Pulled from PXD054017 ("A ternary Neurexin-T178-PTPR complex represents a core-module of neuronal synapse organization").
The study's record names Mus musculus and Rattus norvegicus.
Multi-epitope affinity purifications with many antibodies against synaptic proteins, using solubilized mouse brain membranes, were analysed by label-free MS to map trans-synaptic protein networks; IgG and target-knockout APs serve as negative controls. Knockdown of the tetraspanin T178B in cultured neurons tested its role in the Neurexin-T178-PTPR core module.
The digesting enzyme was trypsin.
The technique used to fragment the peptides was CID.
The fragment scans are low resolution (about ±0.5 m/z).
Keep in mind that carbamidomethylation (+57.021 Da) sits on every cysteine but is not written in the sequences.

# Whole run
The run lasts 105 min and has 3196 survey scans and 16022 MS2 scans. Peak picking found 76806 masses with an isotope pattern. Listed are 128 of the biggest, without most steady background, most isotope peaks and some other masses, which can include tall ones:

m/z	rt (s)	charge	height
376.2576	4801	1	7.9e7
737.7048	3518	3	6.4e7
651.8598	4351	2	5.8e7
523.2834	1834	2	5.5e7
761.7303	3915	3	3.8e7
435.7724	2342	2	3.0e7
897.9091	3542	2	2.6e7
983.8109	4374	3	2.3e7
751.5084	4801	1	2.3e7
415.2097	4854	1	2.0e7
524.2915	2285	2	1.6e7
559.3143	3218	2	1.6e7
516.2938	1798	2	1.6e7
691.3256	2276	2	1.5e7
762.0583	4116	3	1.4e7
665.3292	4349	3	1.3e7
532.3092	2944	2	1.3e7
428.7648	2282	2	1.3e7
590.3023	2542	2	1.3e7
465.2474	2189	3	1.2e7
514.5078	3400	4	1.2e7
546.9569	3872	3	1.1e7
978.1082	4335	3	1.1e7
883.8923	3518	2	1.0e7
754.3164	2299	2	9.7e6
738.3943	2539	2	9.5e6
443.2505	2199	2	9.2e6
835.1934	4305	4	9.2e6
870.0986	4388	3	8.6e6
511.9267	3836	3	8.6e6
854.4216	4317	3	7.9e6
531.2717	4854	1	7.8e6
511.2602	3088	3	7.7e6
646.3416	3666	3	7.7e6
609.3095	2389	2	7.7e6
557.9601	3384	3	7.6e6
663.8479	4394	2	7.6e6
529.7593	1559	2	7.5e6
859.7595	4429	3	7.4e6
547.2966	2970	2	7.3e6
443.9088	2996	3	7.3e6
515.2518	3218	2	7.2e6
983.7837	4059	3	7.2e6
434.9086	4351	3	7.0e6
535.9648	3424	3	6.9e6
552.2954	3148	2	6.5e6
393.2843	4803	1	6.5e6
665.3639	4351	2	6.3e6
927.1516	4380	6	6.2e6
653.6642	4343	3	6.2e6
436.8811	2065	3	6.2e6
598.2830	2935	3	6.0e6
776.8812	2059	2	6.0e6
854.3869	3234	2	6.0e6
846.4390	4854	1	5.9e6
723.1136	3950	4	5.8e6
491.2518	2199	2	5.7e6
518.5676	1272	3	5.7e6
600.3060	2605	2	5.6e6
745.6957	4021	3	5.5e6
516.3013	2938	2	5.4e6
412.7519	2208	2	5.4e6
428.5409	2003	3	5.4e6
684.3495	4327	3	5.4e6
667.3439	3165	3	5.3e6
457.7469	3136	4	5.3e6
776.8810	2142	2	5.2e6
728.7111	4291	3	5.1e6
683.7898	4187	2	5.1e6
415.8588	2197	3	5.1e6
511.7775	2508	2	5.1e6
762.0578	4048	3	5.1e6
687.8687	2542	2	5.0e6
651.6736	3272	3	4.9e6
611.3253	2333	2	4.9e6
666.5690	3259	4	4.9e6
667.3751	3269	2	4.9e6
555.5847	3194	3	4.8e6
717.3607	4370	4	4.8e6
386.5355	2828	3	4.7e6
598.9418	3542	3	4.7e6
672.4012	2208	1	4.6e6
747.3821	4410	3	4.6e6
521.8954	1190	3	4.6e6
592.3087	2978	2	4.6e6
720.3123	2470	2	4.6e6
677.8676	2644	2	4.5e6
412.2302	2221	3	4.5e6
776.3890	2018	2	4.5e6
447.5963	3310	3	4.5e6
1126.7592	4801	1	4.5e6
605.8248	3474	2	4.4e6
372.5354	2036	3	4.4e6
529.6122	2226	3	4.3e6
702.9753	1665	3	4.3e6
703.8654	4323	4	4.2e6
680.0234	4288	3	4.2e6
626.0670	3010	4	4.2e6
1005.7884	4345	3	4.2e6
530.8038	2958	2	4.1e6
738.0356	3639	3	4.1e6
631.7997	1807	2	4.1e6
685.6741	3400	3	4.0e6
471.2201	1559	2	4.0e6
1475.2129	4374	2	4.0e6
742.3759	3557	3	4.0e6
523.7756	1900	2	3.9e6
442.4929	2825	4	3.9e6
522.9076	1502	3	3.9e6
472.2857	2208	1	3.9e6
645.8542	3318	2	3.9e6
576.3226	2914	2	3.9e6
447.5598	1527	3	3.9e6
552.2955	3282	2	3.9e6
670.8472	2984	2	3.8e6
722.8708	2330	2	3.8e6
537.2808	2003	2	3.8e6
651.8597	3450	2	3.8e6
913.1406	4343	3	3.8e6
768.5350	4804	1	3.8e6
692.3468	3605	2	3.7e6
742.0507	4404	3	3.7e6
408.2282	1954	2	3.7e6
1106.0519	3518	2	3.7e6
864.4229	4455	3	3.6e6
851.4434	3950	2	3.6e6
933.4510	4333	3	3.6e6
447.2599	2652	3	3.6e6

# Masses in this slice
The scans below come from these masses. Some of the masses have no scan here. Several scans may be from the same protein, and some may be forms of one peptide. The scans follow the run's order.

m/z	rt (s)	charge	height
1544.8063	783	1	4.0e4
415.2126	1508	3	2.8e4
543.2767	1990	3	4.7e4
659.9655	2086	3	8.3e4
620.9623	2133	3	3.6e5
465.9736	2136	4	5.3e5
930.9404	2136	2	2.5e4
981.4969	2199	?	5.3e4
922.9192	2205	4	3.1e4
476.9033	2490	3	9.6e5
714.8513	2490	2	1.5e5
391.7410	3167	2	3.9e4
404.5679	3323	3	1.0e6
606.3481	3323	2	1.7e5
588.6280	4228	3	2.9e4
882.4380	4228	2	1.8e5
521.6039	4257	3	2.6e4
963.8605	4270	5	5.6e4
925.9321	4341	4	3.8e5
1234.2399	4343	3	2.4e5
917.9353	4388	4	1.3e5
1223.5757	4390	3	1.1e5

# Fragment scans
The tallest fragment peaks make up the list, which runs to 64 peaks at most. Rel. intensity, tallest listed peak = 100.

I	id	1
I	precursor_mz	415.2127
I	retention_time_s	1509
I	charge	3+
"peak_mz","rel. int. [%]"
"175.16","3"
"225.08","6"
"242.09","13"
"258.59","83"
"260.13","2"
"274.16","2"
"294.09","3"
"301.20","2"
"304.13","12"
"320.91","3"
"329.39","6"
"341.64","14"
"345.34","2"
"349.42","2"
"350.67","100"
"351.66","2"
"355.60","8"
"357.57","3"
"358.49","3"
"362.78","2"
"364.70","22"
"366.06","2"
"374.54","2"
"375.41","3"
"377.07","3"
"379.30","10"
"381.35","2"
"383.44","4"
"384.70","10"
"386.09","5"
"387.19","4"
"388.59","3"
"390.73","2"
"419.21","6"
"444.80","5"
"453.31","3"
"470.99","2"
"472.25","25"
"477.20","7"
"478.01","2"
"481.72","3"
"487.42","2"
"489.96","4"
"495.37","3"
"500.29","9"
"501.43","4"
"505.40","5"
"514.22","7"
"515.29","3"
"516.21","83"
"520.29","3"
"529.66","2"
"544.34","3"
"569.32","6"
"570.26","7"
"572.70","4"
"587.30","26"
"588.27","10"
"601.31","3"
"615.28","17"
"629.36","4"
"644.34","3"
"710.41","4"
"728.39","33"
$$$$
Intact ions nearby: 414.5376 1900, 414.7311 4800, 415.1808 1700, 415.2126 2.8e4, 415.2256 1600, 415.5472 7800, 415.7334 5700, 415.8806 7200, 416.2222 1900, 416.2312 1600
Explained peaks: 175.16 is y1 +R | 304.13 is y2 +E | 419.21 is y3 +D | 516.21 is y4 +P | 258.59 is y4^2+ | 629.36 is y5 +I | 615.28 is b7 | 728.39 is b8 +I | 364.70 is b8^2+ | 355.60 is b8-H2O^2+ | 587.30 is a7
Top hit: VGTKGDGIPDER [99%]

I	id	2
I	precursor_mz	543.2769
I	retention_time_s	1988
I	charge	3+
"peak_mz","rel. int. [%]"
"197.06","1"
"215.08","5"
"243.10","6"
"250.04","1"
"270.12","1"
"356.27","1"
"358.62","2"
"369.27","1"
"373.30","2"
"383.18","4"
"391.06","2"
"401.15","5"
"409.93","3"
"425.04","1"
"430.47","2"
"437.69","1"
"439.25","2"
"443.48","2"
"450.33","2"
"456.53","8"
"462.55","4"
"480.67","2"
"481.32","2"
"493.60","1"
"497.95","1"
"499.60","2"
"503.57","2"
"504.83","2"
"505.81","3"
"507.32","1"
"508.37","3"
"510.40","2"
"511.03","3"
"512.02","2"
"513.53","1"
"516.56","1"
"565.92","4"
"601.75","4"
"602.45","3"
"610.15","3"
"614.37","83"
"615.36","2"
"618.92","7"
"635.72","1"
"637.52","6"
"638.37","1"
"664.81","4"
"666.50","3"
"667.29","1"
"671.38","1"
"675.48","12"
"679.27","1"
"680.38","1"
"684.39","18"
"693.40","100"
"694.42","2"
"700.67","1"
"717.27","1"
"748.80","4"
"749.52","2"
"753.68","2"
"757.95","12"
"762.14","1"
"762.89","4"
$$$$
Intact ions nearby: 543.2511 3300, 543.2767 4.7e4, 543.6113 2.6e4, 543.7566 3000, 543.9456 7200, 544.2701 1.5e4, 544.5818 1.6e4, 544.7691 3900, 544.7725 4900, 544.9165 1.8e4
Explained peaks: 430.47 is y4 | 565.92 is y10^2+ | 614.37 is y11^2+ +P | 664.81 is y12^2+ +T | 693.40 is y13^2+ +G | 757.95 is y14^2+ +E | 243.10 is b2 +LE | 401.15 is b4 +GT | 684.39 is y13-H2O^2+ | 456.53 is y13-H2O^3+ | 383.18 is b4-H2O | 215.08 is a2
Top hit: LEGTPACRPSEAALR [99%]

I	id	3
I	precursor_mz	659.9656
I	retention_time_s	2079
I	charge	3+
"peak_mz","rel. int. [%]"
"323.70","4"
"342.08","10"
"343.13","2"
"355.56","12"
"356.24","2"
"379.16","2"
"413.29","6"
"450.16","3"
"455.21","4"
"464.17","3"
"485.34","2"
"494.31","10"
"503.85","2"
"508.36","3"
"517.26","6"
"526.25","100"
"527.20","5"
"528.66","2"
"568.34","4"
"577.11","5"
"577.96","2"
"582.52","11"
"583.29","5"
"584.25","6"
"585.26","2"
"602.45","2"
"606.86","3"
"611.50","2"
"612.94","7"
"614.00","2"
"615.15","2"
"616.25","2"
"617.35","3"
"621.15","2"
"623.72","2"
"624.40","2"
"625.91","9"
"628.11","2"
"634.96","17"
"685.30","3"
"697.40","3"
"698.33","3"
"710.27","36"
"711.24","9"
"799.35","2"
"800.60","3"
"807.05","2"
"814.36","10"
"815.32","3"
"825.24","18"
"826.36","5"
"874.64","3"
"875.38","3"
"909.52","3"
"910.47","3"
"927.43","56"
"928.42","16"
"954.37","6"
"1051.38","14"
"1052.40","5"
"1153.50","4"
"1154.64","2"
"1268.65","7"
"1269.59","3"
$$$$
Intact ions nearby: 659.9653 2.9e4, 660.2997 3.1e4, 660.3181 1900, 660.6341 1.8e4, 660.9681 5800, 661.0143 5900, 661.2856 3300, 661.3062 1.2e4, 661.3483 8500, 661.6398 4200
Explained peaks: 379.16 is y3 +M[Oxidation]GR | 710.27 is y6 +PSM[Oxidation] | 355.56 is y6^2+ | 825.24 is y7 +D | 954.37 is y8 +E | 1051.38 is y9 +P | 582.52 is y10^2+ +L | 455.21 is b5 | 584.25 is b6 +E | 685.30 is b7 +T | 814.36 is b8 +E | 927.43 is b9 +L | 464.17 is b9^2+ | 1153.50 is b11 +PE | 1268.65 is b12 +D | 634.96 is b12^2+ | 625.91 is b12-H2O^2+ | 526.25 is y4 or y9^2+ | 585.26 is b6 iso1 | 711.24 is y6 iso1 | 815.32 is b8 iso1 | 826.36 is y7 iso1 | 928.42 is b9 iso1 | 1052.40 is y9 iso1 | 1154.64 is b11 iso1 | 1269.59 is b12 iso1
Top hit: TKGPAETELPEDPSM[Oxidation]M[Oxidation]GR [98%]

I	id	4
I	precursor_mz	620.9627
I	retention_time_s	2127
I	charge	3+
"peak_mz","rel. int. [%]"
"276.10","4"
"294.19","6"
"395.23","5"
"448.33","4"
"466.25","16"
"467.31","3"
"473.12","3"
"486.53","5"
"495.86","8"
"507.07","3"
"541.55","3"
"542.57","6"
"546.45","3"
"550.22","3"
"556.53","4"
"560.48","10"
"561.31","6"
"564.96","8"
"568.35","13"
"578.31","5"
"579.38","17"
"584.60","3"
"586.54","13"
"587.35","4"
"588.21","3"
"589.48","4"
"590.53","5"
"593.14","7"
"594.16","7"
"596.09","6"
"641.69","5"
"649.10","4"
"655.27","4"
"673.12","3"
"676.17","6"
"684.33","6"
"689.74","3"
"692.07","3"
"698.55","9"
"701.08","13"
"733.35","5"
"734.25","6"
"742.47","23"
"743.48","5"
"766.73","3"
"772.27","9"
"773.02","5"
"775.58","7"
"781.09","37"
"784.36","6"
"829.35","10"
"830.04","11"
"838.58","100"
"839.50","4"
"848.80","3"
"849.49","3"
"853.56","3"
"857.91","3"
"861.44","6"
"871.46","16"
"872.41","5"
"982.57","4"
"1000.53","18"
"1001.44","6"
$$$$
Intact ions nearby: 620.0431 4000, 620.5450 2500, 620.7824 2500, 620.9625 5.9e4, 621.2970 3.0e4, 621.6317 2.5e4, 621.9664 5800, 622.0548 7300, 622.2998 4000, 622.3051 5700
Explained peaks: 294.19 is y2 +FK | 395.23 is y3 +T | 466.25 is y4 +A | 579.38 is y5 +I | 742.47 is y6 +Y | 871.46 is y7 +E | 1000.53 is y8 +E | 564.96 is y9^2+ +K | 733.35 is b7 | 861.44 is b8 +K | 560.48 is b10^2+ +EE | 698.55 is b12^2+ +YI | 784.36 is b14^2+ +AT | 857.91 is b15^2+ +F | 467.31 is y4 iso1 | 872.41 is y7 iso1 | 1001.44 is y8 iso1
Top hit: LMMGDQGKEEYIATFK [99%]

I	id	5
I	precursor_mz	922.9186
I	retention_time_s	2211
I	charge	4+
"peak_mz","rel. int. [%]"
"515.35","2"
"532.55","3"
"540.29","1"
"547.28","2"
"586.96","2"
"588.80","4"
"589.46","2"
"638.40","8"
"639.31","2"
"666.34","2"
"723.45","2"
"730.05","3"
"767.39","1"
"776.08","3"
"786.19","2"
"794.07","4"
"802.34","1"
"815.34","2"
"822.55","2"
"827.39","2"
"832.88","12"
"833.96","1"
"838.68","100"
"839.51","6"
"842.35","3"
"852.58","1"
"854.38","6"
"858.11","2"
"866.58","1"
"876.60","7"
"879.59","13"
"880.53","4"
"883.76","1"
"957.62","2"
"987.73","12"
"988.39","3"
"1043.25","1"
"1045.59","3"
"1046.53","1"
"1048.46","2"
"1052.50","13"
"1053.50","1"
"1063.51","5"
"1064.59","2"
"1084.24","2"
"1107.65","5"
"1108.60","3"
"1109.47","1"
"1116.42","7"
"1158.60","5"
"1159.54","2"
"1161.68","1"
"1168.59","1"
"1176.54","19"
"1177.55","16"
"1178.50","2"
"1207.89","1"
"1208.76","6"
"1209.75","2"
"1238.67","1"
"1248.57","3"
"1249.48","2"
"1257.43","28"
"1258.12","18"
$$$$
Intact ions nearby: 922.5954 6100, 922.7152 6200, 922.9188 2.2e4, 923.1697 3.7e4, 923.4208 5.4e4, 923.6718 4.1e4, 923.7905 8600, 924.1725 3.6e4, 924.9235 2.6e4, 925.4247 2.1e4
Explained peaks: 879.59 is y16^2+ | 987.73 is y18^2+ +ES | 1208.76 is y22^2+ | 838.68 is y23^3+ +P | 1063.51 is b10 | 1176.54 is b11 +I | 588.80 is b11^2+ | 730.05 is b14^2+ +PGQ | 1158.60 is b11-H2O | 1257.43 is y23^2+ or y12-H2O | 1064.59 is b10 iso1 | 1177.55 is b11 iso1
Top hit: EGPRPEQGPDIPGQQEESPQQEPSSERGDSVGER [90%]

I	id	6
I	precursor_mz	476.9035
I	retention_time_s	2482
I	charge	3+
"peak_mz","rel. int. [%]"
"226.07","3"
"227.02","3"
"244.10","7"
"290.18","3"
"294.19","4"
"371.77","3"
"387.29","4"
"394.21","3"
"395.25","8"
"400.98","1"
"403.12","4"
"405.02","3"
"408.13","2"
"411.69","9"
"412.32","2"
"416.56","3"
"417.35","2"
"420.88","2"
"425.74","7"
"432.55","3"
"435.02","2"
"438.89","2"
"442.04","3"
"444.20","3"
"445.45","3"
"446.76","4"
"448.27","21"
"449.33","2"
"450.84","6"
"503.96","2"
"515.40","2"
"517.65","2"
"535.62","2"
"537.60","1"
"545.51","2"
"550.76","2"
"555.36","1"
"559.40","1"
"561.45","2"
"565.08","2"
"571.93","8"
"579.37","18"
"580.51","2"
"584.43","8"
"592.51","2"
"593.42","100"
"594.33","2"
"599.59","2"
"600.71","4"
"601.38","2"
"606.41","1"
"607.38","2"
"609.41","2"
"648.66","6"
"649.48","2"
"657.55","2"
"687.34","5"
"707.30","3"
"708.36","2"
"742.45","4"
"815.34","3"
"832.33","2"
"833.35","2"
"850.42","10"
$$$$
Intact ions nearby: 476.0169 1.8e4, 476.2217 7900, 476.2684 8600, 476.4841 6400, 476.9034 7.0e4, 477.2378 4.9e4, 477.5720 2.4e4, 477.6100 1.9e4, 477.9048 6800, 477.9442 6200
Relative to scan 4, the neutral mass is about 432.18 Da lighter. The peaks in common include scan 4's y2, y3, y5 and y6.
Explained peaks: 294.19 is y2 +FK | 395.25 is y3 +T | 579.37 is y5 +IA | 290.18 is y5^2+ | 742.45 is y6 +Y | 371.77 is y6^2+ | 593.42 is y10^2+ | 244.10 is b2 +DQ | 687.34 is b6 | 850.42 is b7 +Y | 425.74 is b7^2+ | 448.27 is y4-H2O | 226.07 is b2-H2O | 580.51 is y5 iso1
Top hit: DQGKEEYIATFK [99%]

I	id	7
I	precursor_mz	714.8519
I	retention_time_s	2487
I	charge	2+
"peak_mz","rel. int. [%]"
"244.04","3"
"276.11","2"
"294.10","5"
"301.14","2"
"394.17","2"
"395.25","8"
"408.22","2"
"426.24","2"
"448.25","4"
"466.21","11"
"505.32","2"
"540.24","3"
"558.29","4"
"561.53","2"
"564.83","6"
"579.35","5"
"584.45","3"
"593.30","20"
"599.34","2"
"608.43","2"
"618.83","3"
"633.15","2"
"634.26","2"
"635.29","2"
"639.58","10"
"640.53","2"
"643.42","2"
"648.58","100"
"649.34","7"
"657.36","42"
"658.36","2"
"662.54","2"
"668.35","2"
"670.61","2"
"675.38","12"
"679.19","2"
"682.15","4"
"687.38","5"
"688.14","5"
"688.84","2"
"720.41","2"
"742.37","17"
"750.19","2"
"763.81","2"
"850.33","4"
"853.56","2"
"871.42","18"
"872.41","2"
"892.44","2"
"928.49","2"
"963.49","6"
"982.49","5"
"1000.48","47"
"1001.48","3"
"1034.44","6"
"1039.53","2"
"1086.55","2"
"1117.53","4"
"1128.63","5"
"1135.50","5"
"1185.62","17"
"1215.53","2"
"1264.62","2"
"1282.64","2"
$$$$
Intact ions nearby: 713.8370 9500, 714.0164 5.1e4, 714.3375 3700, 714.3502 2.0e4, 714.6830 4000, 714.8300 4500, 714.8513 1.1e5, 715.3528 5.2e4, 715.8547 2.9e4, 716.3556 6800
Same neutral mass as scan 6, in a different charge state and at about the same time. Recurring here: scan 6's b2, b6, b7, y2, y3, y5, y6 and y10^2+.
Explained peaks: 294.10 is y2 +FK | 395.25 is y3 +T | 466.21 is y4 +A | 579.35 is y5 +I | 742.37 is y6 +Y | 871.42 is y7 +E | 1000.48 is y8 +E | 1128.63 is y9 +K | 564.83 is y9^2+ | 1185.62 is y10 +G | 593.30 is y10^2+ | 657.36 is y11^2+ +Q | 244.04 is b2 +DQ | 301.14 is b3 +G | 558.29 is b5 +KE | 687.38 is b6 +E | 850.33 is b7 +Y | 963.49 is b8 +I | 1034.44 is b9 +A | 1135.50 is b10 +T | 1282.64 is b11 +F | 448.25 is y4-H2O | 853.56 is y7-H2O | 982.49 is y8-H2O | 648.58 is y11-H2O^2+ | 540.24 is b5-H2O | 1117.53 is b10-H2O | 1264.62 is b11-H2O | 872.41 is y7 iso1 | 1001.48 is y8 iso1
Top hit: DQGKEEYIATFK [99%]

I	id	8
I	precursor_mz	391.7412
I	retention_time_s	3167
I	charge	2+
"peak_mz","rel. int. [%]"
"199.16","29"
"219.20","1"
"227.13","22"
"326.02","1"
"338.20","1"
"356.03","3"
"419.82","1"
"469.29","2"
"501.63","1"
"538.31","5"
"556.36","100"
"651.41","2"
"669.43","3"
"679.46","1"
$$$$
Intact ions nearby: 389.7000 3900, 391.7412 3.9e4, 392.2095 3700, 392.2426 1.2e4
Explained peaks: 219.20 is y2 +SL | 356.03 is y3 +H | 469.29 is y4 +L | 556.36 is y5 +S | 669.43 is y6 +I | 227.13 is b2 +LI | 338.20 is y3-H2O | 538.31 is y5-H2O | 199.16 is a2
Top hit: LISLHSL [99%]

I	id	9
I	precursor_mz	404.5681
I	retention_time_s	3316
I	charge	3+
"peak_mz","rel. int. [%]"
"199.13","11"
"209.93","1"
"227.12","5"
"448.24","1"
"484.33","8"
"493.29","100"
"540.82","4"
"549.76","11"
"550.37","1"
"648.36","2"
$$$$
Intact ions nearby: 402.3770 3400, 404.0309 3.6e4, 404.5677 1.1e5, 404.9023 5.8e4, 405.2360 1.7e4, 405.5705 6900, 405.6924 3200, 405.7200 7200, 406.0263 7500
Explained peaks: 448.24 is y3 +CLR | 648.36 is y5 +SL | 493.29 is y8^2+ +SLH | 549.76 is y9^2+ +I | 227.12 is b2 +LI | 484.33 is y8-H2O^2+ | 540.82 is y9-H2O^2+ | 199.13 is a2
Top hit: LISLHSLCLR [90%]

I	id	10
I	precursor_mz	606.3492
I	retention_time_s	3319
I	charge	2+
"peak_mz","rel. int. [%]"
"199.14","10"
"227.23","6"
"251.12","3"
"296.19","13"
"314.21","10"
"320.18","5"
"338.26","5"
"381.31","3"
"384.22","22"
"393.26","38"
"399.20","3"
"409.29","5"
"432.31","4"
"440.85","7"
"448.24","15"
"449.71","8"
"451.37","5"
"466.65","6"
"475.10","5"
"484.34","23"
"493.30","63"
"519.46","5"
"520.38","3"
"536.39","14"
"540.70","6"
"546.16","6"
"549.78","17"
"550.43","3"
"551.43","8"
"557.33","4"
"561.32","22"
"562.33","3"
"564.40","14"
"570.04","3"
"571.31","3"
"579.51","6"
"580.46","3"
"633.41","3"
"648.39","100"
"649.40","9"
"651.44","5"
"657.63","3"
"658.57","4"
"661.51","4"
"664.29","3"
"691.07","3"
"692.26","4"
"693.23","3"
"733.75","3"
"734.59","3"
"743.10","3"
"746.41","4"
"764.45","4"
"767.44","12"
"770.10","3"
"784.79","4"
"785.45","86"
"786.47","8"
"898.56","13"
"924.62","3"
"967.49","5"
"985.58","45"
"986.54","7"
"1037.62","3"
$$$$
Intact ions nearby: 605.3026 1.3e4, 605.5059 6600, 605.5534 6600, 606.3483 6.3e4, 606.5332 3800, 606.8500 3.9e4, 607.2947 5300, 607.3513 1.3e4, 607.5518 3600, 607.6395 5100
The same neutral mass as scan 9, in a different charge state and at about the same time. The peaks in common include scan 9's b2, y3, y5, y8^2+ and y9^2+.
Explained peaks: 448.24 is y3 +CLR | 561.32 is y4 +L | 648.39 is y5 +S | 785.45 is y6 +H | 393.26 is y6^2+ | 898.56 is y7 +L | 985.58 is y8 +S | 493.30 is y8^2+ | 549.78 is y9^2+ +I | 227.23 is b2 +LI | 314.21 is b3 +S | 564.40 is b5 +LH | 651.44 is b6 +S | 764.45 is b7 +L | 924.62 is b8 +C | 1037.62 is b9 +L | 767.44 is y6-H2O | 384.22 is y6-H2O^2+ | 967.49 is y8-H2O | 484.34 is y8-H2O^2+ | 296.19 is b3-H2O | 409.29 is b4-H2O | 633.41 is b6-H2O | 746.41 is b7-H2O | 199.14 is a2 | 536.39 is a5 | 562.33 is y4 iso1 | 649.40 is y5 iso1 | 786.47 is y6 iso1 | 986.54 is y8 iso1
Top hit: LISLHSLCLR [99%]

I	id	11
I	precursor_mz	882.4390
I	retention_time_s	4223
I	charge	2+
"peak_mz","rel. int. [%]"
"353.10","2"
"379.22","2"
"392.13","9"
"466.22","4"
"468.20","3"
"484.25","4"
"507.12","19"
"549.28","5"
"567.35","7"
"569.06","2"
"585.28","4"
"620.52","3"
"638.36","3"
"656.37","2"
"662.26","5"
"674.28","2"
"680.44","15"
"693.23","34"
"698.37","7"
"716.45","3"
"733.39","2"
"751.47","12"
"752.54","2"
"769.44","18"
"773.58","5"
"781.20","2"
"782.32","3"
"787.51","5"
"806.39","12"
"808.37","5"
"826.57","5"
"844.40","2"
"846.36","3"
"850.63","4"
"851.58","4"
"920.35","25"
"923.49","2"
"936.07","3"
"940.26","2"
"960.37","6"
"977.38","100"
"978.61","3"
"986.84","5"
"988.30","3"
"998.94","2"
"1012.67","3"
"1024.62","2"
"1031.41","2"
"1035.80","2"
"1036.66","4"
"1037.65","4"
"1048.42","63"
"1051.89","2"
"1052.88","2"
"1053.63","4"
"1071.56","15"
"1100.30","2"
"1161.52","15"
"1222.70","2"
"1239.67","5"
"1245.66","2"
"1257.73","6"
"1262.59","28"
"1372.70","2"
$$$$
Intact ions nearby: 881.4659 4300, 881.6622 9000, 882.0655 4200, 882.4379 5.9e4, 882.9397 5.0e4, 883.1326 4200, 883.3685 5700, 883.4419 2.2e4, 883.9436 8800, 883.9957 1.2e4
Explained peaks: 392.13 is y3 +CGR | 507.12 is y4 +D | 693.23 is y5 +W | 806.39 is y6 +L | 920.35 is y7 +N | 977.38 is y8 +G | 1048.42 is y9 +A | 1161.52 is y10 +L | 1262.59 is y11 +T | 782.32 is y14^2+ +TSI | 716.45 is b7 | 787.51 is b8 +A | 844.40 is b9 +G | 1071.56 is b11 +NL | 1257.73 is b12 +W | 1372.70 is b13 +D | 960.37 is y8-NH3 | 1031.41 is y9-NH3 | 484.25 is b5-H2O | 585.28 is b6-H2O | 698.37 is b7-H2O | 769.44 is b8-H2O | 1053.63 is b11-H2O | 1239.67 is b12-H2O
Top hit: SLTSITLAGNLWDCGR [99%]

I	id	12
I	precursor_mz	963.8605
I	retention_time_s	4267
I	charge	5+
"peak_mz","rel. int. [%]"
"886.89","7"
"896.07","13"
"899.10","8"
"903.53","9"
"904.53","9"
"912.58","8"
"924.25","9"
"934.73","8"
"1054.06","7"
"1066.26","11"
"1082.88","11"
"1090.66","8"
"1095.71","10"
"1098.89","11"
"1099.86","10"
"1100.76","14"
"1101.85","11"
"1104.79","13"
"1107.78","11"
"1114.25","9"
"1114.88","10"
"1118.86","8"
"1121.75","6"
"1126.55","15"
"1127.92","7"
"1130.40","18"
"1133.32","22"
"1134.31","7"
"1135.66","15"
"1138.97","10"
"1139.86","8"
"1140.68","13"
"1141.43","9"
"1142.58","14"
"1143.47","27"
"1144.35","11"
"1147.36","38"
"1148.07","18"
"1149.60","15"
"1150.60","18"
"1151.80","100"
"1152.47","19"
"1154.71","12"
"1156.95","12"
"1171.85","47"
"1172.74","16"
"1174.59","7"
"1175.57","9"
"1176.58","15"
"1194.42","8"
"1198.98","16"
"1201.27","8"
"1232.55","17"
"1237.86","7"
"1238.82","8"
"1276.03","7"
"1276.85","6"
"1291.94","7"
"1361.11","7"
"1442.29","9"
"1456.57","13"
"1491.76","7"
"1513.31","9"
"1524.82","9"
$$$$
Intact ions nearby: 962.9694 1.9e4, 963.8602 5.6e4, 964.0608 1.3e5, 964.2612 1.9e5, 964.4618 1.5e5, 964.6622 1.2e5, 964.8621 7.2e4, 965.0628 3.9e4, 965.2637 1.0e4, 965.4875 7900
Explained peaks: none
Top hit: no peptide assigned

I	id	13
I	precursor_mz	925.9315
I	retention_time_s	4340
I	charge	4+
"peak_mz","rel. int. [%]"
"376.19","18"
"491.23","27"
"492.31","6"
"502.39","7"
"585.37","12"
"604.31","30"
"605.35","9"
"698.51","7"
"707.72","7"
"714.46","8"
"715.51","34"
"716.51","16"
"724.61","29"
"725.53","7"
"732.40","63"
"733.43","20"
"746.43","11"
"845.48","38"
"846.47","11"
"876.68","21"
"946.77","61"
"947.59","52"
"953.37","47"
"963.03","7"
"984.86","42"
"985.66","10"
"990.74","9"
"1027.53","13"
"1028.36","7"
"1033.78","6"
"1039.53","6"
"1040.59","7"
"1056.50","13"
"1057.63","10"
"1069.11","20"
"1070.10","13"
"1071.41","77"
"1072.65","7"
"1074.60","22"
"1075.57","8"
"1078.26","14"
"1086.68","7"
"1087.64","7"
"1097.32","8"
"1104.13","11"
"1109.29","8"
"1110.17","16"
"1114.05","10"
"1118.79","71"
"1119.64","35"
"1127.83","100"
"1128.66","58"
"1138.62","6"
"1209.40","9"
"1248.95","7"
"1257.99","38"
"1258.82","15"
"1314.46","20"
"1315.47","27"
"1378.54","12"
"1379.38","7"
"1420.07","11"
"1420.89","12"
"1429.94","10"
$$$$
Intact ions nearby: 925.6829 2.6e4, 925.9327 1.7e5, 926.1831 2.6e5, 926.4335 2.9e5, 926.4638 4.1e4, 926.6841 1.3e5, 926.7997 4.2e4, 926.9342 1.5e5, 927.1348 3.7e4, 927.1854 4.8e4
Explained peaks: 491.23 is y4 | 604.31 is y5 +L | 732.40 is y6 +Q | 845.48 is y7 +L | 1074.60 is y9 +QT | 724.61 is y12^2+ +PYL | 1109.29 is y28^3+ | 1315.47 is b11 | 1027.53 is b17^2+ | 1078.26 is b18^2+ +T | 1127.83 is b19^2+ +V | 1257.99 is b21^2+ +PY | 1314.46 is b22^2+ +L | 1378.54 is b23^2+ +Q | 714.46 is y6-H2O | 1056.50 is y9-H2O | 1069.11 is b18-H2O^2+ | 376.19 is y3 or b3 | 492.31 is y4 iso1 | 605.35 is y5 iso1 | 733.43 is y6 iso1 | 846.47 is y7 iso1 | 1057.63 is y9-H2O iso1 | 1075.57 is y9 iso1
Top hit: M[Oxidation]DLSGNEIEYM[Oxidation]EPHVFETVPYLQTLQLDSNR [99%]

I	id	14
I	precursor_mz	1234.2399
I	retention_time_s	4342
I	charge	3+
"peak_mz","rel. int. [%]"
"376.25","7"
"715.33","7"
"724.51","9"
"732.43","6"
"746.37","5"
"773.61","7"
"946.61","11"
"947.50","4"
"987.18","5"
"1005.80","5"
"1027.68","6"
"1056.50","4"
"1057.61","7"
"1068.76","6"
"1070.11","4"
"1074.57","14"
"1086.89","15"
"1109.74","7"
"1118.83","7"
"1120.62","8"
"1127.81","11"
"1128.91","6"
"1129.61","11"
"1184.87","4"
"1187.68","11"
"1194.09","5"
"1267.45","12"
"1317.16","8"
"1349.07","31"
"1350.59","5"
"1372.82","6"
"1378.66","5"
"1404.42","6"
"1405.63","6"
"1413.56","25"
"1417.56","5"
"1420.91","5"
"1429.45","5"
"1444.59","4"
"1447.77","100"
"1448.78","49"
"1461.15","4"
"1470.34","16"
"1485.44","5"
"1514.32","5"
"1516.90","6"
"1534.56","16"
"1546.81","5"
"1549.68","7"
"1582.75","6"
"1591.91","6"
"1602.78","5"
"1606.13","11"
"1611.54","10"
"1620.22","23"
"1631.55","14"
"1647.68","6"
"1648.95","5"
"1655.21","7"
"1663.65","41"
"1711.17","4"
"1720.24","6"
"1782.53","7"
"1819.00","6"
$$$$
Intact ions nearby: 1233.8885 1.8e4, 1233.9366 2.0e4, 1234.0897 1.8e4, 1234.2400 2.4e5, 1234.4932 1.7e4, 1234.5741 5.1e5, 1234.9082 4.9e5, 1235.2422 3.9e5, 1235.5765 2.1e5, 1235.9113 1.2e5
The same neutral mass as scan 13, in a different charge state and at about the same time. Recurring here: scan 13's b17^2+, b19^2+, y6, y9 and y12^2+.
Explained peaks: 732.43 is y6 | 946.61 is y8 +TL | 1074.57 is y9 +Q | 1187.68 is y10 +L | 1447.77 is y12 +PY | 724.51 is y12^2+ | 1546.81 is y13 +V | 1267.45 is y21^2+ | 1349.07 is y22^2+ +Y | 1413.56 is y23^2+ +E | 1534.56 is y25^2+ +EI | 1620.22 is y27^2+ +GN | 1444.59 is b12 | 1027.68 is b17^2+ | 1127.81 is b19^2+ +TV | 1485.44 is b25^2+ | 1606.13 is b27^2+ +QL | 1056.50 is y9-H2O | 1057.61 is y9-NH3 | 1611.54 is y27-NH3^2+ | 746.37 is b7-NH3 | 1663.65 is y28^2+ or b28^2+ | 947.50 is y8 iso1 | 1448.78 is y12 iso1
Top hit: M[Oxidation]DLSGNEIEYM[Oxidation]EPHVFETVPYLQTLQLDSNR [99%]

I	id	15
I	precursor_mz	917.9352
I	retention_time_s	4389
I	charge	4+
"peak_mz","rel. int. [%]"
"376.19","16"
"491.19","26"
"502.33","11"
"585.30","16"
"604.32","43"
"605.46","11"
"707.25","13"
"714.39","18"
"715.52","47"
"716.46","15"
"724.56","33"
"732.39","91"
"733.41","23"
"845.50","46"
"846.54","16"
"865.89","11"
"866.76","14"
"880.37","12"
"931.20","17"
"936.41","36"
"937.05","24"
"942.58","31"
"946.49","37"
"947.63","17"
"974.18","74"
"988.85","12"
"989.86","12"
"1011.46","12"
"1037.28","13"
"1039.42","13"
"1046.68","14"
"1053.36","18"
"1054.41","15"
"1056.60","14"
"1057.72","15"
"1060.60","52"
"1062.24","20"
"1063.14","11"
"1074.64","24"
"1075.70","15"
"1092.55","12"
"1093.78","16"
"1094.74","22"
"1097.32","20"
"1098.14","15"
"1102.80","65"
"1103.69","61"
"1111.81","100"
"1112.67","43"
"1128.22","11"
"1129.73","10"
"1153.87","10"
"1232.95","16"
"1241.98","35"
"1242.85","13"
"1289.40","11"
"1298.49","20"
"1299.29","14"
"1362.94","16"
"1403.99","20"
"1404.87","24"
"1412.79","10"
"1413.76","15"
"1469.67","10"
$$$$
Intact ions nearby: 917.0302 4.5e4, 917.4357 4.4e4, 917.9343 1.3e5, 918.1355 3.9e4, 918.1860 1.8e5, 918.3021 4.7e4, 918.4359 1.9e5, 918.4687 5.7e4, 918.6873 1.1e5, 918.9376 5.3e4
Relative to scan 13, this peptide measures about 31.99 Da lighter. Recurring here: scan 13's y4, y5, y6, y7, y9 and y12^2+. Shifted by that mass, divided by the ion's charge: scan 13's b17^2+ to 1011.46, b18^2+ to 1062.24, b19^2+ to 1111.81, b21^2+ to 1241.98.
Explained peaks: 376.19 is y3 +SNR | 491.19 is y4 +D | 604.32 is y5 +L | 732.39 is y6 +Q | 845.50 is y7 +L | 946.49 is y8 +T | 1074.64 is y9 +Q | 724.56 is y12^2+ +PYL | 1011.46 is b17^2+ | 1062.24 is b18^2+ +T | 1111.81 is b19^2+ +V | 1241.98 is b21^2+ +PY | 1412.79 is b24^2+ +LQT | 1469.67 is b25^2+ +L | 714.39 is y6-H2O | 1056.60 is y9-H2O | 605.46 is y5 iso1 | 733.41 is y6 iso1 | 846.54 is y7 iso1 | 947.63 is y8 iso1 | 1075.70 is y9 iso1
Top hit: MDLSGNEIEYMEPHVFETVPYLQTLQLDSNR [98%]

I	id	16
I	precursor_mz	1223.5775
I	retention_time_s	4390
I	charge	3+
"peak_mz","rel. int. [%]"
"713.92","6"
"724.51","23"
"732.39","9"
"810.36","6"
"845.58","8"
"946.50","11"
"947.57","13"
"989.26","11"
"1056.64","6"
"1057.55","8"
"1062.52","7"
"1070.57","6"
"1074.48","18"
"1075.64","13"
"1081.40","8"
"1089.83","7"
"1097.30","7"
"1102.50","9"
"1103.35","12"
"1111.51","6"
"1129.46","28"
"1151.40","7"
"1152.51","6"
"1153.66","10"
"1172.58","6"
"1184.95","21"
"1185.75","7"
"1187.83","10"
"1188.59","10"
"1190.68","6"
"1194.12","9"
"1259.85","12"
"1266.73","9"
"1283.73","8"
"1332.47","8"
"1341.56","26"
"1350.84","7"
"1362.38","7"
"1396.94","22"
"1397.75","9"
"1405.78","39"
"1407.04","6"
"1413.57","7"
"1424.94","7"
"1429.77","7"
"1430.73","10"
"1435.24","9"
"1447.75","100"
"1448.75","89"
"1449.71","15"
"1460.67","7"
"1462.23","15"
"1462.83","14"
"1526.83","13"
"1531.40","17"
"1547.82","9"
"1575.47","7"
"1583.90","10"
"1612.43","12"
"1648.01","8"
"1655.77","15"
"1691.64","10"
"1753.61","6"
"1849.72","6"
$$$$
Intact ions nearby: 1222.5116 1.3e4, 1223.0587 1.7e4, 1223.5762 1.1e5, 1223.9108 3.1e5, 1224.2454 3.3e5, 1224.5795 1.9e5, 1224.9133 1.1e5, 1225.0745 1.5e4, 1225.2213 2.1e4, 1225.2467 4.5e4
Same neutral mass as scan 15, at another charge and at about the same time. The peaks in common include that scan's b19^2+, y6, y7, y8, y9 and y12^2+.
Explained peaks: 732.39 is y6 | 845.58 is y7 +L | 946.50 is y8 +T | 1074.48 is y9 +Q | 1187.83 is y10 +L | 1350.84 is y11 +Y | 1447.75 is y12 +P | 724.51 is y12^2+ | 1648.01 is y14 +TV | 1129.46 is y19^2+ | 1655.77 is y28^2+ | 989.26 is b9 | 1283.73 is b11 +YM | 1111.51 is b19^2+ | 1362.38 is b23^2+ | 1056.64 is y9-H2O | 1057.55 is y9-NH3 | 1429.77 is y12-H2O | 1430.73 is y12-NH3 | 1102.50 is b19-H2O^2+ | 1075.64 is y9 iso1 | 1448.75 is y12 iso1
Top hit: MDLSGNEIEYMEPHVFETVPYLQTLQLDSNR [90%]

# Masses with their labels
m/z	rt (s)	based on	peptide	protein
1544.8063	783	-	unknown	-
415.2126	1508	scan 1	VGTKGDGIPDER	Trpv2
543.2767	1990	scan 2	LEGTPACRPSEAALR	Kcnq2
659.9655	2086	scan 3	TKGPAETELPEDPSM[Oxidation]M[Oxidation]GR	Kcnq2
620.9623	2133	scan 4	LMMGDQGKEEYIATFK	Nrxn1
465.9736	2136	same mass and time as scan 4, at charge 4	LMMGDQGKEEYIATFK	Nrxn1
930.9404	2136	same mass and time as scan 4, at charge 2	LMMGDQGKEEYIATFK	Nrxn1
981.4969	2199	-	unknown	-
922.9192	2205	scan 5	EGPRPEQGPDIPGQQEESPQQEPSSERGDSVGER	non-specific serine/threonine protein kinase (A6JB87)
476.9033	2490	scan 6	DQGKEEYIATFK	Nrxn1
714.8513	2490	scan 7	DQGKEEYIATFK	Nrxn1
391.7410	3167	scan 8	LISLHSL	Lrrtm1
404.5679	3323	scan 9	LISLHSLCLR	Lrrtm1
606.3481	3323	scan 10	LISLHSLCLR	Lrrtm1
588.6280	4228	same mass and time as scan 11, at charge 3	SLTSITLAGNLWDCGR	Lrrtm1
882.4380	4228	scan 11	SLTSITLAGNLWDCGR	Lrrtm1
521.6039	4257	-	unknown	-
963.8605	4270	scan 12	unknown	-
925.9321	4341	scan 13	M[Oxidation]DLSGNEIEYM[Oxidation]EPHVFETVPYLQTLQLDSNR	Lrrtm1
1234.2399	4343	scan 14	M[Oxidation]DLSGNEIEYM[Oxidation]EPHVFETVPYLQTLQLDSNR	Lrrtm1
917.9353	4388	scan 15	MDLSGNEIEYMEPHVFETVPYLQTLQLDSNR	Lrrtm1
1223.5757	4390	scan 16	MDLSGNEIEYMEPHVFETVPYLQTLQLDSNR	Lrrtm1

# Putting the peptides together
- Scans 2 and 3: 2 peptides of Potassium voltage-gated channel, subfamily Q, member 2 (Kcnq2, B7ZBW2). These scans cover residues 575-592 and 735-749 of its 839 residues.
- Scans 4, 6 and 7: 2 peptides of Neurexin-1 (Nrxn1, Q63372, Rattus norvegicus). These scans cover residues 288-303 of its 1530 residues.
- Scans 8, 9, 10, 11, 13, 14, 15 and 16: 4 peptides of Leucine-rich repeat transmembrane neuronal protein 1 (Lrrtm1, Q8K377). These scans cover residues 232-241, 261-291 and 305-320 of its 522 residues.